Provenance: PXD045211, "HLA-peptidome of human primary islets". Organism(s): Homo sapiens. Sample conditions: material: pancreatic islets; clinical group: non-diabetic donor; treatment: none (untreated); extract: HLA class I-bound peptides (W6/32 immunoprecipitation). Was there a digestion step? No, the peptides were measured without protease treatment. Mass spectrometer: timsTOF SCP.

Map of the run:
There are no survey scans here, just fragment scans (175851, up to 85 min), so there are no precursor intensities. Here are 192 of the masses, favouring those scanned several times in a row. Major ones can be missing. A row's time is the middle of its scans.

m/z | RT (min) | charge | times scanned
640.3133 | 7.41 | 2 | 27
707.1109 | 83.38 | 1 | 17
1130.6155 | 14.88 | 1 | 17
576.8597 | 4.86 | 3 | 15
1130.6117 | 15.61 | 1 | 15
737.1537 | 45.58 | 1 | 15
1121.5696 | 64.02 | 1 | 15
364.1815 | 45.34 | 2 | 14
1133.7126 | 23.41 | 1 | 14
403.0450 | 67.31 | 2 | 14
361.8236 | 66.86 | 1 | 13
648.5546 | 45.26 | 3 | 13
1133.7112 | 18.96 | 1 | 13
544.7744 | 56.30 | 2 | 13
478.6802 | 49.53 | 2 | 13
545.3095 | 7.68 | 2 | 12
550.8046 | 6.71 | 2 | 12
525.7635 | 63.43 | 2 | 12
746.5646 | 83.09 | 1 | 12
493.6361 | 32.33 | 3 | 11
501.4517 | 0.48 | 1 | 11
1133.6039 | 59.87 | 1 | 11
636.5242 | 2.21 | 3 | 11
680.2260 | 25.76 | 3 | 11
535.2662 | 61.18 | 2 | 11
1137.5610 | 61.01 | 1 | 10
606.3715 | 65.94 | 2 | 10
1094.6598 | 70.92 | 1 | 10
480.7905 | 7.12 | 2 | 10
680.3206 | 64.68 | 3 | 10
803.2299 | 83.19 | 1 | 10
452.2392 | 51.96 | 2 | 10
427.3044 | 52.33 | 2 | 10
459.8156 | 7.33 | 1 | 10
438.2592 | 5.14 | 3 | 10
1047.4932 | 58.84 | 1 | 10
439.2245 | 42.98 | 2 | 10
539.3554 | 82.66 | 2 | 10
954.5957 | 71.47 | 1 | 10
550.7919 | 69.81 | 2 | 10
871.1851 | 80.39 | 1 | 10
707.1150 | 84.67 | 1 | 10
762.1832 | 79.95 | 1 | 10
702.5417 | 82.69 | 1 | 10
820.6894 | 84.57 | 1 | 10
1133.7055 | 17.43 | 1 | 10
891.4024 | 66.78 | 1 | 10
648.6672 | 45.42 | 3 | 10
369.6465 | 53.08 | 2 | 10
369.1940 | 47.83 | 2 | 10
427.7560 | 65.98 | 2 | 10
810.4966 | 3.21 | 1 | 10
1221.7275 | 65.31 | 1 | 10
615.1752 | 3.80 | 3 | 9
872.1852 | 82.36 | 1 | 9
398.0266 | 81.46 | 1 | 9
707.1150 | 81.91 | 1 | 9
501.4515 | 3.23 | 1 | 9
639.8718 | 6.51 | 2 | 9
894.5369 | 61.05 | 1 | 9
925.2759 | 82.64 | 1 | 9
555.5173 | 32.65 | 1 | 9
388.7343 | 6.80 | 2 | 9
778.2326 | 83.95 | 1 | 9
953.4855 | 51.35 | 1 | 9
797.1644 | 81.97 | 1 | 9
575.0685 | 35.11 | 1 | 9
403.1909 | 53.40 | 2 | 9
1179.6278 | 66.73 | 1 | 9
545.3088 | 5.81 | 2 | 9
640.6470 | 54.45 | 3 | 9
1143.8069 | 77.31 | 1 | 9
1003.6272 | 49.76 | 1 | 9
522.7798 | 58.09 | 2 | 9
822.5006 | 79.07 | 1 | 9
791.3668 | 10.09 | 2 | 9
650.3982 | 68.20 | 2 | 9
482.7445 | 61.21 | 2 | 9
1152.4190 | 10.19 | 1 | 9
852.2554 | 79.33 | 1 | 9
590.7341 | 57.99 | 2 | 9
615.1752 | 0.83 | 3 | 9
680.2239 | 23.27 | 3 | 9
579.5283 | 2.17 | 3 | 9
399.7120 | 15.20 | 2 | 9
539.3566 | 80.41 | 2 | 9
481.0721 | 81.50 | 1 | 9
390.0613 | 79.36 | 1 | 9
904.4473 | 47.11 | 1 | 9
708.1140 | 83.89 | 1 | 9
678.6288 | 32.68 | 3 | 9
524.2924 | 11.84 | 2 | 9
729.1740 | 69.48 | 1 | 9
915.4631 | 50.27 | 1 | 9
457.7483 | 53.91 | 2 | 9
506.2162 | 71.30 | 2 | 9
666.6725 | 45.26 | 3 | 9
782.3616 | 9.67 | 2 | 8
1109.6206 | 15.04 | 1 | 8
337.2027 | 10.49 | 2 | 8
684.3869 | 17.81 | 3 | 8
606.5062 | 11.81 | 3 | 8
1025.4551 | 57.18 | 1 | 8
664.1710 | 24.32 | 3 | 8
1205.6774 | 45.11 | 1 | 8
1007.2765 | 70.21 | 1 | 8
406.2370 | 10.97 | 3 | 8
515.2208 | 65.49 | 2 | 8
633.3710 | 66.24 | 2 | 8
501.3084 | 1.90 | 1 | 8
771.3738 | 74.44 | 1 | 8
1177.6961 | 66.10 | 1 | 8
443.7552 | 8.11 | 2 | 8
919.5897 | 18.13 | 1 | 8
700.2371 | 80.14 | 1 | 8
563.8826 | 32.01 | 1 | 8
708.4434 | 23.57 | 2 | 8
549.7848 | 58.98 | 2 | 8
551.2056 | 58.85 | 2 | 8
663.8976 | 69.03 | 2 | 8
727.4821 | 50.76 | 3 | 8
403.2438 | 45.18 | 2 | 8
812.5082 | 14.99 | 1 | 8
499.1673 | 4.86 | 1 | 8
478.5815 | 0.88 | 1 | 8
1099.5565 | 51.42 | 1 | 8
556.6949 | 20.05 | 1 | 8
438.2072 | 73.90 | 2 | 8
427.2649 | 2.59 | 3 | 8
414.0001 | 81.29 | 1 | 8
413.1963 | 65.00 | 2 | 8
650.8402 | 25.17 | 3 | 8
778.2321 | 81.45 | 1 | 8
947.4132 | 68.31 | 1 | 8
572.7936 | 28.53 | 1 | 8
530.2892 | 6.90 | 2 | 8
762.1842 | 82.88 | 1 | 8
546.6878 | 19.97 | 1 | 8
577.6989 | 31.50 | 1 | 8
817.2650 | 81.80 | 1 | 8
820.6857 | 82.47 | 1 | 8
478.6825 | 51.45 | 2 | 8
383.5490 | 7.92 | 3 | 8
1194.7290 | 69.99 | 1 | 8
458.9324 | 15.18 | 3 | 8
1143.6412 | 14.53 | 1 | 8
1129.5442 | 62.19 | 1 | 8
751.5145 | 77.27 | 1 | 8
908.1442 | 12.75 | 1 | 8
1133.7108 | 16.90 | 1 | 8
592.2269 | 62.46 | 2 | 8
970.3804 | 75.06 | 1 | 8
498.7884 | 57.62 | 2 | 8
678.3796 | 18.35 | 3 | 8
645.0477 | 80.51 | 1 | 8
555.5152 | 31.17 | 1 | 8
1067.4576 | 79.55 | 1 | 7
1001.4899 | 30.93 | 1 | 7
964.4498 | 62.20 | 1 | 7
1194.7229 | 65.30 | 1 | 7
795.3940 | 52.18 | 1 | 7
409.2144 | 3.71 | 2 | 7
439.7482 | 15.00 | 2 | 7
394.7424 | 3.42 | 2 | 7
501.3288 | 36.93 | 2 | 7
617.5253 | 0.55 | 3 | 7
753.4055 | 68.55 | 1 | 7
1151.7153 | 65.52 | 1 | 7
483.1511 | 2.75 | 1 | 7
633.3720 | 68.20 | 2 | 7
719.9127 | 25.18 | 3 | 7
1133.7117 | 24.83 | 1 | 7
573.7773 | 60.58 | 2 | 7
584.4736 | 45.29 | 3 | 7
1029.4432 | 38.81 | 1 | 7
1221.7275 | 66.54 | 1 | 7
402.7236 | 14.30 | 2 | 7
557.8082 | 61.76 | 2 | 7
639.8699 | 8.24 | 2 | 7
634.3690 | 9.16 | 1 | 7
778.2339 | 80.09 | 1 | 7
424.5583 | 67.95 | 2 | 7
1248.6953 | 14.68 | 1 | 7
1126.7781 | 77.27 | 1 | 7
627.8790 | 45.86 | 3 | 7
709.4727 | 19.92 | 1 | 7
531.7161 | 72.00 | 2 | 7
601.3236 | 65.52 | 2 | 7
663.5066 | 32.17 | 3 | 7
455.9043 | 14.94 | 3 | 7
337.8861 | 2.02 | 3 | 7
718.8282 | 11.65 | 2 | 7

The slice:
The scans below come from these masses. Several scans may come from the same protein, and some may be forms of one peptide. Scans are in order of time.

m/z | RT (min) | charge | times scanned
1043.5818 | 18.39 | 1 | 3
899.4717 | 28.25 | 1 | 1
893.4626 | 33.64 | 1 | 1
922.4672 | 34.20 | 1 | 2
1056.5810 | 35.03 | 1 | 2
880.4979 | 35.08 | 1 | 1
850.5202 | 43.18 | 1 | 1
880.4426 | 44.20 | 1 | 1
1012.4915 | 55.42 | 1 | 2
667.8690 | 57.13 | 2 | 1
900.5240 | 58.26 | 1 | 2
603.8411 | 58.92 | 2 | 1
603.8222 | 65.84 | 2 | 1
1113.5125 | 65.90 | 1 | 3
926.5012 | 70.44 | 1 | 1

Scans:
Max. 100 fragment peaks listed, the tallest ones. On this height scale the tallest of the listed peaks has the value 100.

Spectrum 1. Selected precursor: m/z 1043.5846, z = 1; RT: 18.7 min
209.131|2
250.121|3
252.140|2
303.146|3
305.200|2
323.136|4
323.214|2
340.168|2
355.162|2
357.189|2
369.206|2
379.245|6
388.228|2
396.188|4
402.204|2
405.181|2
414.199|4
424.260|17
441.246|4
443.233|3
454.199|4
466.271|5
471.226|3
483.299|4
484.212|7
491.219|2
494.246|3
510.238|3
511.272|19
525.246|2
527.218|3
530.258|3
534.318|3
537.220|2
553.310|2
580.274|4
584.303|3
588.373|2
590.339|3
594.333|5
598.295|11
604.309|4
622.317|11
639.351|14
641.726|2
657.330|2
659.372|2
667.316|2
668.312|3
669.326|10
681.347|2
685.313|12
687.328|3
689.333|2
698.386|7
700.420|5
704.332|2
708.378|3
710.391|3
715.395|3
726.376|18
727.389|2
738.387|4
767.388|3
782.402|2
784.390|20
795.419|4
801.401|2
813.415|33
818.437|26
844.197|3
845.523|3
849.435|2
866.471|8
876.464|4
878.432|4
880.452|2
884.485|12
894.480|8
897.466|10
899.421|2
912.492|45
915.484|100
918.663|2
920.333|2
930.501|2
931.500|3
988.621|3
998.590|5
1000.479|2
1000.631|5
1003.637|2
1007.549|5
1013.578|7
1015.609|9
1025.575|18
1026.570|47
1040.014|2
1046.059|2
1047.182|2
Peak assignments:
323.21 → b3+
402.20 → int. QSSV
414.20 → int. PTSQ
424.26 → b4+
483.30 → a5+
494.25 → b5-NH3+
511.27 → b5+
598.30 → int. PPTSQS
622.32 → b6-NH3+
639.35 → b6+
698.39 → a7+
704.33 → y7-NH3+
708.38 → b7-H2O+
726.38 → b7+
727.39 → b7+ 13C
795.42 → b8-H2O+
801.40 → y8-NH3+
813.42 → b8+
818.44 → y8+
884.49 → a9+
894.48 → b9-H2O+
897.47 → y9-H2O+
912.49 → b9+
915.48 → y9+
1025.58 → p-H2O+
1026.57 → p-NH3+
Putative peptide: KPPTSQSSVL
Estimated confidence: 0.99
From: Ubiquitin-associated protein 2 (UBAP2, Q5T6F2)

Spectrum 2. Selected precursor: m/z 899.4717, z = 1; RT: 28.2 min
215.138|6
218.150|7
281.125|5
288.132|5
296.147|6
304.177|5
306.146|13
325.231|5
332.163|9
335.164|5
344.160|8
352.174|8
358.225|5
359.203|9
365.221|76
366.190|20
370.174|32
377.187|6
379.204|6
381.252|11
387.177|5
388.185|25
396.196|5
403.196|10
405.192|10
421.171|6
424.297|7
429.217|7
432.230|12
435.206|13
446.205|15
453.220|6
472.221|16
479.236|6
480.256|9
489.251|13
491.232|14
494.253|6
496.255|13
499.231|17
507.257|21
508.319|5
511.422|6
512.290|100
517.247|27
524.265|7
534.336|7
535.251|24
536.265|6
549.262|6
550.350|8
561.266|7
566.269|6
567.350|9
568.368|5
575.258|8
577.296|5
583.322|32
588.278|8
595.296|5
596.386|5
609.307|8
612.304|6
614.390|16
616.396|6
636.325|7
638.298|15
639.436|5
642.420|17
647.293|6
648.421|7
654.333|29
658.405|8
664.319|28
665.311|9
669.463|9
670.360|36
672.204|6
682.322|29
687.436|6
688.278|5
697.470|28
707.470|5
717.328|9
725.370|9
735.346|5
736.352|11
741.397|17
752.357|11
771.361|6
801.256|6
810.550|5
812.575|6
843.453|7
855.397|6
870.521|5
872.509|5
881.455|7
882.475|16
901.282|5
Peak assignments:
218.15 → y2+
288.13 → int. SAF-H2O
306.15 → int. SAF
365.22 → y3+
370.17 → b5-H2O+
377.19 → int. ASAF
388.19 → b5+
453.22 → int. SAFF
507.26 → a6+
512.29 → y4+
517.25 → b6-H2O+
535.25 → b6+
583.32 → y5+
654.33 → a7+
664.32 → b7-H2O+
665.31 → b7-H2O+ 13C
670.36 → y6+
682.32 → b7+
735.35 → b8-H2O+
741.40 → y7+
881.46 → p-H2O+
Putative peptide: GTASAFFAK
Estimated confidence: 0.99
From: Prospero homeobox protein 1 (PROX1, Q92786)

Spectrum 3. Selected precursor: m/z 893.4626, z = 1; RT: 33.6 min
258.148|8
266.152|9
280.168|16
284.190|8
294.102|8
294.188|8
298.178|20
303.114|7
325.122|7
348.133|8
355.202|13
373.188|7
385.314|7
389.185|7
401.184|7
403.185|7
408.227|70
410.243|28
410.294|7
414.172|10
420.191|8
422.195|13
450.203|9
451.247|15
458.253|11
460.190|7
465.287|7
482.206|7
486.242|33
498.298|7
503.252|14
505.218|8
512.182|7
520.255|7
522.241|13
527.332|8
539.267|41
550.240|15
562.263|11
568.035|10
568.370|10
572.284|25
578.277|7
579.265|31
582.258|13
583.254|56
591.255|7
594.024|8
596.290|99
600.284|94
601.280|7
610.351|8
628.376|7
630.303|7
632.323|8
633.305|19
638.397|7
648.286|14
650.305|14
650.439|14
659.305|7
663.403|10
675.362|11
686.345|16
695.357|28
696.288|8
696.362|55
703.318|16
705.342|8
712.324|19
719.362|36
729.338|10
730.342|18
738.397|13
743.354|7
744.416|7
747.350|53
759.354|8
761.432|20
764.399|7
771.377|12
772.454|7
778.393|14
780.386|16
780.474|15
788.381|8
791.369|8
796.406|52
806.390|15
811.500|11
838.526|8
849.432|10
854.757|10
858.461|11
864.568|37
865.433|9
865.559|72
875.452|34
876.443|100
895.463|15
Peak assignments:
258.15 → int. TVG
298.18 → b3+
303.11 → int. GMN
355.20 → b4+
389.19 → int. TVGM
408.23 → y3+
458.25 → a5+
486.24 → b5+
522.24 → y4-NH3+
539.27 → y4+
572.28 → a6+
579.27 → y5-NH3+
583.25 → b6-NH3+
596.29 → y5+
600.28 → b6+
601.28 → b6+ 13C
695.36 → y6+
719.36 → a7+
729.34 → b7-H2O+
747.35 → b7+
778.39 → y7-H2O+
796.41 → y7+
875.45 → p-H2O+
876.44 → p-NH3+
Putative peptide: PTVGMNFK
Estimated confidence: 0.99
From: Small ribosomal subunit protein eS17 (RPS17, P08708)

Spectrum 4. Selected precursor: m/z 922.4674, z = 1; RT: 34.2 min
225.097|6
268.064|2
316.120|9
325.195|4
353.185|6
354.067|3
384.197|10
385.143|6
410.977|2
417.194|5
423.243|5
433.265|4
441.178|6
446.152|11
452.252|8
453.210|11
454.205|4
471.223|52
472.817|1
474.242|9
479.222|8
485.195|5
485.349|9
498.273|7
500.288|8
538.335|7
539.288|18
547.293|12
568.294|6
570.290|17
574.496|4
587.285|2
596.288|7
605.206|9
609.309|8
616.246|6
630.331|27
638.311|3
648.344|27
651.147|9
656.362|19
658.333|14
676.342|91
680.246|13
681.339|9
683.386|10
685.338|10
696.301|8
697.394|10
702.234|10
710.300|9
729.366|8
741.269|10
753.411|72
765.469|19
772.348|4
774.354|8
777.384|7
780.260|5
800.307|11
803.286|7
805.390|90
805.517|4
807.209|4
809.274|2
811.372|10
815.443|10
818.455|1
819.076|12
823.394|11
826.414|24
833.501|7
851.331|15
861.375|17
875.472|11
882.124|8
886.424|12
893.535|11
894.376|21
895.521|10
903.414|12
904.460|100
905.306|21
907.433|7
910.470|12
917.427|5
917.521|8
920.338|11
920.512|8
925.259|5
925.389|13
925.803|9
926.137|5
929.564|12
Peak assignments:
325.20 → a3+
353.19 → b3+
384.20 → y3+
452.25 → b4+
453.21 → y4-H2O+
471.22 → y4+
539.29 → b5+
570.29 → y5+
648.34 → a6+
658.33 → b6-H2O+
676.34 → b6+
683.39 → y6+
777.38 → a7+
805.39 → b7+
904.46 → p-H2O+
Putative peptide: [Gln->pyro-Glu]-QQLVSHEV
Estimated confidence: 0.99
From: Protein unc-13 homolog D (UNC13D, Q70J99)

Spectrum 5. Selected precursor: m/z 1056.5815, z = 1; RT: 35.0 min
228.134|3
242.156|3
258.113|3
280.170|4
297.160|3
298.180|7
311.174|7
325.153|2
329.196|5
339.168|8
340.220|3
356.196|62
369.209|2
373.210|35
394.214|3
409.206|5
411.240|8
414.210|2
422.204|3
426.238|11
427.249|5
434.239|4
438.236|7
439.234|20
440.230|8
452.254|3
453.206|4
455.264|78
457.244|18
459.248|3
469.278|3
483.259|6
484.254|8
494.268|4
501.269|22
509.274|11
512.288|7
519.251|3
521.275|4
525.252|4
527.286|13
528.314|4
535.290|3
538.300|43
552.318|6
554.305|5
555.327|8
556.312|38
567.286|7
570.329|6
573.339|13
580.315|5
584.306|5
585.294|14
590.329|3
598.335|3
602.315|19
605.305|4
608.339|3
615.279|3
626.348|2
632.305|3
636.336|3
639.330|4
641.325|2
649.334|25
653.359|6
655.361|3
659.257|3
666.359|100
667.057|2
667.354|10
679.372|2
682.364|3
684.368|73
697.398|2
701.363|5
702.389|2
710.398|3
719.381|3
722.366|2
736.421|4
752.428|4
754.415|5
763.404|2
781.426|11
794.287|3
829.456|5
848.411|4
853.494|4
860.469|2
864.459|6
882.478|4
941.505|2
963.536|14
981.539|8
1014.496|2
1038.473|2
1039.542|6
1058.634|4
Peak assignments:
228.13 → b2+
242.16 → int. LQ
280.17 → int. PTV-H2O
298.18 → int. PTV
356.20 → b3+
373.21 → y4+
426.24 → int. VTQP
427.25 → int. VTQP 13C
455.26 → b4+
457.24 → int. QVTQ
483.26 → y5-H2O+
484.25 → y5-NH3+
501.27 → y5+
528.31 → a5+
538.30 → b5-H2O+
556.31 → b5+
584.31 → y6-H2O+
585.29 → y6-NH3+
602.32 → y6+
666.36 → b6-H2O+
667.35 → b6-NH3+
684.37 → b6+
763.40 → b7-H2O+
781.43 → b7+
829.46 → y8+
864.46 → b8-H2O+
882.48 → b8+
963.54 → b9-H2O+
981.54 → b9+
1039.54 → p-NH3+
Putative peptide: NLQVTQPTVG
Estimated confidence: 0.99
From: Small ribosomal subunit protein eS17 (RPS17, P08708)

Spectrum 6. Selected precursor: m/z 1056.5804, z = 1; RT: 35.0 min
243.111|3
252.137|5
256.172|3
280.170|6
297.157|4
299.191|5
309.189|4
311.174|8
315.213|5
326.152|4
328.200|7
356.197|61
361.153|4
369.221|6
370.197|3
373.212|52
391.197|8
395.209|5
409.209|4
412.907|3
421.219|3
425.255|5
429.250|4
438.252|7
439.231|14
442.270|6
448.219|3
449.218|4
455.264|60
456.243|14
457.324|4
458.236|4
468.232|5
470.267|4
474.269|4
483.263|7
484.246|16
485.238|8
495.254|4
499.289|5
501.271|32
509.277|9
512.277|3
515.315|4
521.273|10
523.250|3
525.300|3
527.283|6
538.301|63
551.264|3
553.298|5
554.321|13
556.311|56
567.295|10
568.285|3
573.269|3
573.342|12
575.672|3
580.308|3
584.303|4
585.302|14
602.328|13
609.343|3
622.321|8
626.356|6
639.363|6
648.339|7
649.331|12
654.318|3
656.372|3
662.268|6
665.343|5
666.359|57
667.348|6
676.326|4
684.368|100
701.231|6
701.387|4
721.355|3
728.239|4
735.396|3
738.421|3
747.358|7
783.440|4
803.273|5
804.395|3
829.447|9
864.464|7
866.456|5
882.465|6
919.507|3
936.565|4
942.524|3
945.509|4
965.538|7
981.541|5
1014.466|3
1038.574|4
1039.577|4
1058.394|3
Same precursor as scan 5 and at about the same time. Recurring here: that scan's b5+, b6+, b8+, b9+, y4+, y5+, y6+ and y8+.
Peak assignments:
328.20 → a3+
356.20 → b3+
373.21 → y4+
442.27 → int. LQVT
455.26 → b4+
483.26 → y5-H2O+
484.25 → y5-NH3+
501.27 → y5+
538.30 → b5-H2O+
556.31 → b5+
584.30 → y6-H2O+
585.30 → y6-NH3+
602.33 → y6+
656.37 → a6+
666.36 → b6-H2O+
667.35 → b6-NH3+
684.37 → b6+
701.39 → y7+
829.45 → y8+
864.46 → b8-H2O+
882.47 → b8+
942.52 → y9+
981.54 → b9+
1038.57 → p-H2O+
1039.58 → p-H2O+ 13C
Putative peptide: NLQVTQPTVG
Estimated confidence: 0.99
From: Small ribosomal subunit protein eS17 (RPS17, P08708)

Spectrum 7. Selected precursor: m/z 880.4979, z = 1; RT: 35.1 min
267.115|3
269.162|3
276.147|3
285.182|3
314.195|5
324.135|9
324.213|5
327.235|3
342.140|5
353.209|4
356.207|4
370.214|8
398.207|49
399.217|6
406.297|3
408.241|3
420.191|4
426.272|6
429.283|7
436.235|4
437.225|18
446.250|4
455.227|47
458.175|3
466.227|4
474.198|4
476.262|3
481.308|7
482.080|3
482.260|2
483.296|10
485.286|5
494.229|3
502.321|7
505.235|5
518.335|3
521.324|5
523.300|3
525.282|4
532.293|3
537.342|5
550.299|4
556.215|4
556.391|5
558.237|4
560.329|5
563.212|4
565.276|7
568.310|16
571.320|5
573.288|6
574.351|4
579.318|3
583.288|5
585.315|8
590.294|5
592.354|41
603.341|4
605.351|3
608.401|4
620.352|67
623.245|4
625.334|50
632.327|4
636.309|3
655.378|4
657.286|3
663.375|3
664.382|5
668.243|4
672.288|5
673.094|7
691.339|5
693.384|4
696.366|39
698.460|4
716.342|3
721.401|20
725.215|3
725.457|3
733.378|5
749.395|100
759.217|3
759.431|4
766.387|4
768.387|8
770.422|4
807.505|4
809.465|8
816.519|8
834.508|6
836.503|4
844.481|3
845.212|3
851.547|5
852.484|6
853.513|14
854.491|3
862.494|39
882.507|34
Peak assignments:
324.14 → int. GHE
398.21 → y3+
399.22 → y3+ 13C
426.27 → b5+
455.23 → y4+
483.30 → b6+
550.30 → y5-H2O+
568.31 → y5+
592.35 → a7+
620.35 → b7+
625.33 → y6+
696.37 → y7+
721.40 → a8+
749.40 → b8+
809.47 → y8+
862.49 → p-H2O+
Putative peptide: ALAGLGHEI
Estimated confidence: 0.99
From: Protein unc-13 homolog D (UNC13D, Q70J99)

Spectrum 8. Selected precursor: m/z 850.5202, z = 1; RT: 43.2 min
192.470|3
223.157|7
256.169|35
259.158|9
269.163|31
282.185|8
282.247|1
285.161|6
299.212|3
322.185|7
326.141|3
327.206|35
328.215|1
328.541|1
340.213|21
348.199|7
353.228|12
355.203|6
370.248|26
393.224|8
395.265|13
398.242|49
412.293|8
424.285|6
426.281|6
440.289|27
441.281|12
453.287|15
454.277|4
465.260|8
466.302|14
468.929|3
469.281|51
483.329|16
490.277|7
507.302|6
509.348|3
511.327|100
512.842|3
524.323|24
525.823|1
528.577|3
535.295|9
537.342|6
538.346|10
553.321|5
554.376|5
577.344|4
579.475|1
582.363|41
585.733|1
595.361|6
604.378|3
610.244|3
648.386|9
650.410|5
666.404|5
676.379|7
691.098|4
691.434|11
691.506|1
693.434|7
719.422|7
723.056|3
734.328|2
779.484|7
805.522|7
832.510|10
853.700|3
Peak assignments:
256.17 → b3+
269.16 → y2+
299.21 → a4+
322.19 → y3-H2O+
327.21 → b4+
328.22 → b4+ 13C
370.25 → a5+
393.22 → int. ALAH
398.24 → b5+
453.29 → y4+
483.33 → a6+
511.33 → b6+
524.32 → y5+
554.38 → a7+
582.36 → b7+
595.36 → y6+
666.40 → y7+
691.43 → a8+
719.42 → b8+
779.48 → y8+
832.51 → p-H2O+
Putative peptide: ALAAALAHI
Estimated confidence: 0.99
From: Nucleolar RNA helicase 2 (DDX21, Q9NR30) (or a close relative)

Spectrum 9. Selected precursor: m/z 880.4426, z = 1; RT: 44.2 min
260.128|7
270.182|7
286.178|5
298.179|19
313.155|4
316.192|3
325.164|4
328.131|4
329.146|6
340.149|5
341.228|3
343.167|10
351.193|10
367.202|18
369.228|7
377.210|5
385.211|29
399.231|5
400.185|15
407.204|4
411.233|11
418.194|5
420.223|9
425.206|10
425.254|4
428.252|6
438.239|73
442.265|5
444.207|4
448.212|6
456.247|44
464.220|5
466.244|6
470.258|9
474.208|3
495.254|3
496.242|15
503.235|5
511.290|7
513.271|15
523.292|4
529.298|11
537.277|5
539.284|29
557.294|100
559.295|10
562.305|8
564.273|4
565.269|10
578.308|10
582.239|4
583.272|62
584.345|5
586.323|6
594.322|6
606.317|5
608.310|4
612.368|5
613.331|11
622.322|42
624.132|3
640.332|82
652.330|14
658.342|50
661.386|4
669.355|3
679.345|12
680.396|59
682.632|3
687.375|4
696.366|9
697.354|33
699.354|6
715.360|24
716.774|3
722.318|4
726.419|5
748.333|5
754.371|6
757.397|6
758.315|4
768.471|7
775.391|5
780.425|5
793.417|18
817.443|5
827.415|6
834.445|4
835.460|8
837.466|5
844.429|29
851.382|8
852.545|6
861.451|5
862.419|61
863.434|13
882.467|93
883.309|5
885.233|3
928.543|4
Peak assignments:
260.13 → int. SAT
270.18 → a3+
298.18 → b3+
367.20 → b4-H2O+
385.21 → b4+
407.20 → y4-H2O+
425.21 → y4+
428.25 → a5+
438.24 → b5-H2O+
456.25 → b5+
470.26 → int. PLSAT
496.24 → y5+
529.30 → a6+
539.28 → b6-H2O+
557.29 → b6+
565.27 → y6-H2O+
583.27 → y6+
640.33 → b7-H2O+
658.34 → b7+
687.38 → a8+
696.37 → y7+
697.35 → b8-H2O+
715.36 → b8+
775.39 → y8-H2O+
793.42 → y8+
862.42 → p-H2O+
863.43 → p-NH3+
Putative peptide: SPLSATTGF
Estimated confidence: 0.99
From: Prospero homeobox protein 1 (PROX1, Q92786)

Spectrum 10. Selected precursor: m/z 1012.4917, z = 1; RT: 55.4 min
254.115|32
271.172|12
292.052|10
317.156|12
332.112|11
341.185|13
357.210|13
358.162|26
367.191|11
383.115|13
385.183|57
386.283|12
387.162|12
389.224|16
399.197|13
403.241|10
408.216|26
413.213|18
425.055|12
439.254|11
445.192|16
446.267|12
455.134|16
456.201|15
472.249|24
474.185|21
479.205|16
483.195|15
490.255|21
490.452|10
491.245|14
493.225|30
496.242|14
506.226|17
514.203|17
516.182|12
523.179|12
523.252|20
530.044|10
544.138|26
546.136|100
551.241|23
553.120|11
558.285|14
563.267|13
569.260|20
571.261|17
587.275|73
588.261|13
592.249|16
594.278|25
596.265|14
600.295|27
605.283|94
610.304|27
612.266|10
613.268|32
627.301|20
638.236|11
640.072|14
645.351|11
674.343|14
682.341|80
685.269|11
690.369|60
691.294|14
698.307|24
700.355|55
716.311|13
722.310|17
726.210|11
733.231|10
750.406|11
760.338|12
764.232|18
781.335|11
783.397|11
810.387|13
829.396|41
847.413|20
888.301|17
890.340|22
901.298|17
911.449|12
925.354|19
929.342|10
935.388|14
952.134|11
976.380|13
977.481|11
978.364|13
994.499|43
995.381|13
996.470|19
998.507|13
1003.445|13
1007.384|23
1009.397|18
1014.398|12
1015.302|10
Peak assignments:
358.16 → int. DLE
408.22 → y3+
445.19 → int. SDLE
472.25 → b5-H2O+
490.26 → b5+
587.28 → b6-H2O+
605.28 → b6+
700.36 → b7-H2O+
810.39 → y7+
829.40 → b8-H2O+
847.41 → b8+
911.45 → y8+
Putative peptide: TTSISDLEF
Estimated confidence: 0.99
From: Protein arginine N-methyltransferase 3 (PRMT3, O60678)

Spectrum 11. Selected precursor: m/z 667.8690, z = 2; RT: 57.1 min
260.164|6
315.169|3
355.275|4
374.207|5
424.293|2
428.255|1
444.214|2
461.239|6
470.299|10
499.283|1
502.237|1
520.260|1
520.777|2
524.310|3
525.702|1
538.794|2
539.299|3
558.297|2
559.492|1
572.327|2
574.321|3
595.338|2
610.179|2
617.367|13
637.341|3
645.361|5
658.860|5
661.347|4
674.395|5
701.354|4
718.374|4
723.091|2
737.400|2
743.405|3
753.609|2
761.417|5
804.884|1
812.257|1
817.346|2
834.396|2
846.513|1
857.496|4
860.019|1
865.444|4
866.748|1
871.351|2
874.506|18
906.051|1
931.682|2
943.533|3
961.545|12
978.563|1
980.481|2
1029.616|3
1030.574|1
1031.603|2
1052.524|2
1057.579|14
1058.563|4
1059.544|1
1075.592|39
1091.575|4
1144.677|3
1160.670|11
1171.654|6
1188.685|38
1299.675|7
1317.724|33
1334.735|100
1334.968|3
Peak assignments:
260.16 → y2+
315.17 → int. LSN
355.28 → b3+
374.21 → y3+
428.26 → int. LSNL
444.21 → y4-NH3+
461.24 → y4+
470.30 → b4+
574.32 → y5+
617.37 → b5+
658.86 → p-H2O++
661.35 → y6+
674.40 → b6+
701.35 → y7-NH3+
718.37 → y7+
743.41 → b7-H2O+
761.42 → b7+
846.51 → a8+
857.50 → b8-NH3+
865.44 → y8+
874.51 → b8+
943.53 → b9-H2O+
961.55 → b9+
980.48 → y9+
1057.58 → b10-H2O+
1058.56 → b10-NH3+
1075.59 → b10+
1160.67 → a11+
1171.65 → b11-NH3+
1188.69 → b11+
1334.74 → p+
Putative peptide: KLLDFGSLSNLQ
Estimated confidence: 0.99
From: Small ribosomal subunit protein eS17 (RPS17, P08708)

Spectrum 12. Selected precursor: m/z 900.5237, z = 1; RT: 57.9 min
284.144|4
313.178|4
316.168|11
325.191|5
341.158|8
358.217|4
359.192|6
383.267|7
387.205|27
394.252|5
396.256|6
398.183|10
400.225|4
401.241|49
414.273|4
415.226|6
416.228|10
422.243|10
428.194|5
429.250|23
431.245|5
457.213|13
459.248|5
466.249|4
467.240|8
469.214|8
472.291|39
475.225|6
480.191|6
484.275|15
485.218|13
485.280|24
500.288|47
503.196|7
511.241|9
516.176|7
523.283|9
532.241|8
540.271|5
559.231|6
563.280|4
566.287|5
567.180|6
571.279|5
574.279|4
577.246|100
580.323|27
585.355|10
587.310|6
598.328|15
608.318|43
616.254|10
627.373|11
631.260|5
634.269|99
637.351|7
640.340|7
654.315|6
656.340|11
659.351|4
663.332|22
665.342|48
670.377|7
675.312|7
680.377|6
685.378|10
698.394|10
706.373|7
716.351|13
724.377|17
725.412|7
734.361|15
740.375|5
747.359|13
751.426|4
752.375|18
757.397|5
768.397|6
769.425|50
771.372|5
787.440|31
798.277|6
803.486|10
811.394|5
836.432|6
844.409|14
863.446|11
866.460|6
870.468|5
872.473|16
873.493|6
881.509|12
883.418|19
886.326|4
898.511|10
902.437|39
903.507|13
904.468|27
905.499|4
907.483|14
Peak assignments:
358.22 → b3+
401.24 → y4+
429.25 → b4+
472.29 → y5+
500.29 → b5+
680.38 → b7-H2O+
698.39 → b7+
751.43 → b8-H2O+
769.43 → b8+
787.44 → y8+
Putative peptide: IPFAAPTAL
Estimated confidence: 0.99
From: Ubiquitin-associated protein 2 (UBAP2, Q5T6F2)
Apparently also in the isolation window: GPLGPWGSM, charge 1, m/z 901.43; its peaks: b4+ 325.19, b5+ 422.24, y4+ 480.19, y5+ 577.25, b6+ 608.32, y6+ 634.27, b7+ 665.34, y7+ 747.36, b8+ 752.38, y8+ 844.41

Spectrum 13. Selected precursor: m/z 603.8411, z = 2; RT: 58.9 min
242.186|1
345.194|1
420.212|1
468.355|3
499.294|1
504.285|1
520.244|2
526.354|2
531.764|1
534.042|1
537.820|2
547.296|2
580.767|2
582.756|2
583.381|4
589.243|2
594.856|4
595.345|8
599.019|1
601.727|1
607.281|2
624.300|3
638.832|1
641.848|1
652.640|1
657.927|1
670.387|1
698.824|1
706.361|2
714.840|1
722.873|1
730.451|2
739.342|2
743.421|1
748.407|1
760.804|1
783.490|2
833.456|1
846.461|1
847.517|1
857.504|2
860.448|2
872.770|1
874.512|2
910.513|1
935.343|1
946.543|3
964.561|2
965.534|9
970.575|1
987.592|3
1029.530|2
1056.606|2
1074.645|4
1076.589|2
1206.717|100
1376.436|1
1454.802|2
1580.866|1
Peak assignments:
242.19 → b2+
420.21 → y4+
468.36 → b4+
537.82 → b10++
547.30 → y10++
583.38 → b5+
595.35 → p-NH3++
607.28 → y6-NH3+
624.30 → y6+
730.45 → b6+
739.34 → y7+
874.51 → b8+
970.58 → b9-NH3+
987.59 → b9+
1056.61 → b10-H2O+
1074.65 → b10+
1076.59 → y10-NH3+
Putative peptide: LKLLDFGSLSN
Estimated confidence: 0.99
From: Small ribosomal subunit protein eS17 (RPS17, P08708)
Apparently also in the isolation window: KLWELLYKL, charge 2, m/z 603.37; its peaks: b5+ 670.39, b6+ 783.49, b7+ 946.54, y7+ 964.56

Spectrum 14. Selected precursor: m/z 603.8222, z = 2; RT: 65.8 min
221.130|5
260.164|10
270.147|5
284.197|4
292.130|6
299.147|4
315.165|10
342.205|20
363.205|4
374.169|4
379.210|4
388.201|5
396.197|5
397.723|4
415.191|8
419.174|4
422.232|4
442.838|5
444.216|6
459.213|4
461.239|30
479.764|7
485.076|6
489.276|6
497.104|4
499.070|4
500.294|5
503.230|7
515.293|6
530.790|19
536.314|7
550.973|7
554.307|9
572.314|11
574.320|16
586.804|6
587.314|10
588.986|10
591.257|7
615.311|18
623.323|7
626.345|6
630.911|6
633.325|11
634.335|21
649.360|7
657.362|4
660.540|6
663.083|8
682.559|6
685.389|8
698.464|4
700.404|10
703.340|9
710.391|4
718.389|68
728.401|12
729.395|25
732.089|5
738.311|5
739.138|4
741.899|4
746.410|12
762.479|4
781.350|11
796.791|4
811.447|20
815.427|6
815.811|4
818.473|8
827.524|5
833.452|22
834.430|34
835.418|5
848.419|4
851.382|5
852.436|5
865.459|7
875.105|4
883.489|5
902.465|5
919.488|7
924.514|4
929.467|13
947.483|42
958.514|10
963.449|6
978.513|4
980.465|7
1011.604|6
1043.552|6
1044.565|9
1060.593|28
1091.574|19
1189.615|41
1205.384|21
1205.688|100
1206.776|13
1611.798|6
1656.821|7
Against scan 11, this peptide measures about 128.09 Da lighter. The peaks in common include that scan's y2+, y4+, y5+, y7+, y8+ and y9+. Moved by the same mass: that scan's b4+ to 342.21 (b3+ here), b5+ to 489.28 (b4+ here), b7+ to 633.33 (b6+ here), b8+ to 746.41 (b7+ here), b9+ to 833.45 (b8+ here).
Peak assignments:
260.16 → y2+
292.13 → int. FGS
315.17 → int. LSN
342.21 → b3+
444.22 → y4-NH3+
461.24 → y4+
489.28 → b4+
574.32 → y5+
615.31 → b6-H2O+
633.33 → b6+
718.39 → y7+
728.40 → b7-H2O+
746.41 → b7+
815.43 → b8-H2O+
833.45 → b8+
848.42 → y8-NH3+
865.46 → y8+
919.49 → a9+
929.47 → b9-H2O+
947.48 → b9+
963.45 → y9-NH3+
980.47 → y9+
1043.55 → b10-NH3+
1060.59 → b10+
Putative peptide: LLDFGSLSNLQ
Estimated confidence: 0.99
From: Small ribosomal subunit protein eS17 (RPS17, P08708)

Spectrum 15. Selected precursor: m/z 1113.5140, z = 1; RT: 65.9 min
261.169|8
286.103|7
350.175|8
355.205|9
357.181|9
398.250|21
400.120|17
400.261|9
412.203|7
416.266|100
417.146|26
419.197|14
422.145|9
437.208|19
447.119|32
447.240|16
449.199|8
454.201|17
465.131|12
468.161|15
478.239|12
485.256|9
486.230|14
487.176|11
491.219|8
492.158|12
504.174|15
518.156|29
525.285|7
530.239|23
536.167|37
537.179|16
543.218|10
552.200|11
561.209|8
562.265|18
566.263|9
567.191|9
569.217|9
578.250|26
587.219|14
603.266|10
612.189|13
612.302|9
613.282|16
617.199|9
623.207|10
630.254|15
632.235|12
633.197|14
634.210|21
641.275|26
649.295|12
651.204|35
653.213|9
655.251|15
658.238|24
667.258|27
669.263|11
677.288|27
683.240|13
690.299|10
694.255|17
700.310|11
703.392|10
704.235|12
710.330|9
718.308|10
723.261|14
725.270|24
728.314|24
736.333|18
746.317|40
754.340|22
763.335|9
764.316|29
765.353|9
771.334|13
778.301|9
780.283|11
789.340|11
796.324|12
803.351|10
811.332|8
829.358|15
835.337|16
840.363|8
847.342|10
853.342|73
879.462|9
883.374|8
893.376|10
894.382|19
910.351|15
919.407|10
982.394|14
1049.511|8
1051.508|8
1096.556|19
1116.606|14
Peak assignments:
350.18 → y3+
419.20 → y4-H2O+
437.21 → y4+
447.24 → b3+
562.27 → b4+
603.27 → y6-CH4SO+
649.30 → a5+
667.26 → y6+
677.29 → b5+
736.33 → a6+
746.32 → b6-H2O+
764.32 → b6+
789.34 → y7-CH4SO+
835.34 → y7-H2O+
853.34 → y7+
982.39 → b8+
Putative peptide: FLWDDSM[Oxidation]AL
Estimated confidence: 0.99
From: Echinoderm microtubule-associated protein-like 2 (EML2, O95834)

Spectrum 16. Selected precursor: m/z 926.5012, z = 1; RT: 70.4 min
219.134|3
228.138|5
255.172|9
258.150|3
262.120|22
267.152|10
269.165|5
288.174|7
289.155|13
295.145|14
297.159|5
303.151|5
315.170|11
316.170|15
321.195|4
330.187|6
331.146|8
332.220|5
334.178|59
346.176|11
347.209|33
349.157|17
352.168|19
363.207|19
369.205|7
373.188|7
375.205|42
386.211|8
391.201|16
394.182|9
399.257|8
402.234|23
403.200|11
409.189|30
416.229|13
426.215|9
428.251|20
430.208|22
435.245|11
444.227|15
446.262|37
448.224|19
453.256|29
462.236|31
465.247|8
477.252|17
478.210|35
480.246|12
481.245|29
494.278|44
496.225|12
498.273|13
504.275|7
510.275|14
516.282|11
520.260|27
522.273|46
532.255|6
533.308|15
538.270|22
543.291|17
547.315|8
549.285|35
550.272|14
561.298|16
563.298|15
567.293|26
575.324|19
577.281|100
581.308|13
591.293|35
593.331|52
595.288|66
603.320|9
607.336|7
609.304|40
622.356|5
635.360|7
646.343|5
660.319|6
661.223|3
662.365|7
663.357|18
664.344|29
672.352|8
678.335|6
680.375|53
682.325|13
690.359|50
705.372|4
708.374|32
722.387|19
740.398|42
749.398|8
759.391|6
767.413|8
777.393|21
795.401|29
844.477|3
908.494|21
Peak assignments:
219.13 → y2+
228.14 → int. GGL
258.15 → int. GLS
262.12 → int. FGG
315.17 → int. GGLS
332.22 → y3+
334.18 → b3+
352.17 → int. FFG
375.21 → int. FGGL
409.19 → int. FFGG
428.25 → y5-H2O+
446.26 → y5+
453.26 → a4+
481.25 → b4+
510.28 → a5+
520.26 → b5-H2O+
538.27 → b5+
567.29 → a6+
575.32 → y6-H2O+
577.28 → b6-H2O+
593.33 → y6+
595.29 → b6+
680.38 → a7+
690.36 → b7-H2O+
708.37 → b7+
722.39 → y7-H2O+
740.40 → y7+
767.41 → a8+
777.39 → b8-H2O+
795.40 → b8+
908.49 → p-H2O+
Putative peptide: SVFFGGLSI
Estimated confidence: 0.99
From: ATP-dependent RNA helicase DDX39A (DDX39A, O00148)

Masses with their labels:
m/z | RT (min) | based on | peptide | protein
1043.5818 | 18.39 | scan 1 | KPPTSQSSVL | UBAP2
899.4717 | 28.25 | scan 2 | GTASAFFAK | PROX1
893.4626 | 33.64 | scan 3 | PTVGMNFK | RPS17
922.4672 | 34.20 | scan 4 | [Gln->pyro-Glu]-QQLVSHEV | UNC13D
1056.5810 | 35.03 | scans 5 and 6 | NLQVTQPTVG | RPS17
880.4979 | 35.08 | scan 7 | ALAGLGHEI | UNC13D
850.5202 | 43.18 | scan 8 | ALAAALAHI | DDX21 (or a close relative)
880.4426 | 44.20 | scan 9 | SPLSATTGF | PROX1
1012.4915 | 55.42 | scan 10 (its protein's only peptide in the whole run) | TTSISDLEF | PRMT3 (rests on one peptide)
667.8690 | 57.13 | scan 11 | KLLDFGSLSNLQ | RPS17
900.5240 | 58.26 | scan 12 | IPFAAPTAL | UBAP2
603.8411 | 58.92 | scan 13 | LKLLDFGSLSN | RPS17
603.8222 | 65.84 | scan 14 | LLDFGSLSNLQ | RPS17
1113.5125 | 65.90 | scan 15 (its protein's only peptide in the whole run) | FLWDDSM[Oxidation]AL | EML2 (rests on one peptide)
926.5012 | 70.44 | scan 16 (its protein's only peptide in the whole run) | SVFFGGLSI | DDX39A (rests on one peptide)

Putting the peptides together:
- Scans 1 and 12: 2 peptides of Ubiquitin-associated protein 2 (UBAP2, Q5T6F2). These scans cover residues 411-420 and 842-850 of its 1119 residues.
- Scans 2 and 9: 2 peptides of Prospero homeobox protein 1 (PROX1, Q92786). These scans cover residues 28-36 and 467-475 of its 737 residues.
- Scans 3, 5, 6, 11, 13 and 14: 5 peptides of Small ribosomal subunit protein eS17 (RPS17, P08708). These scans cover residues 106-129 of its 135 residues.
- Scans 4 and 7: 2 peptides of Protein unc-13 homolog D (UNC13D, Q70J99). These scans cover residues 306-313 and 748-756 of its 1090 residues.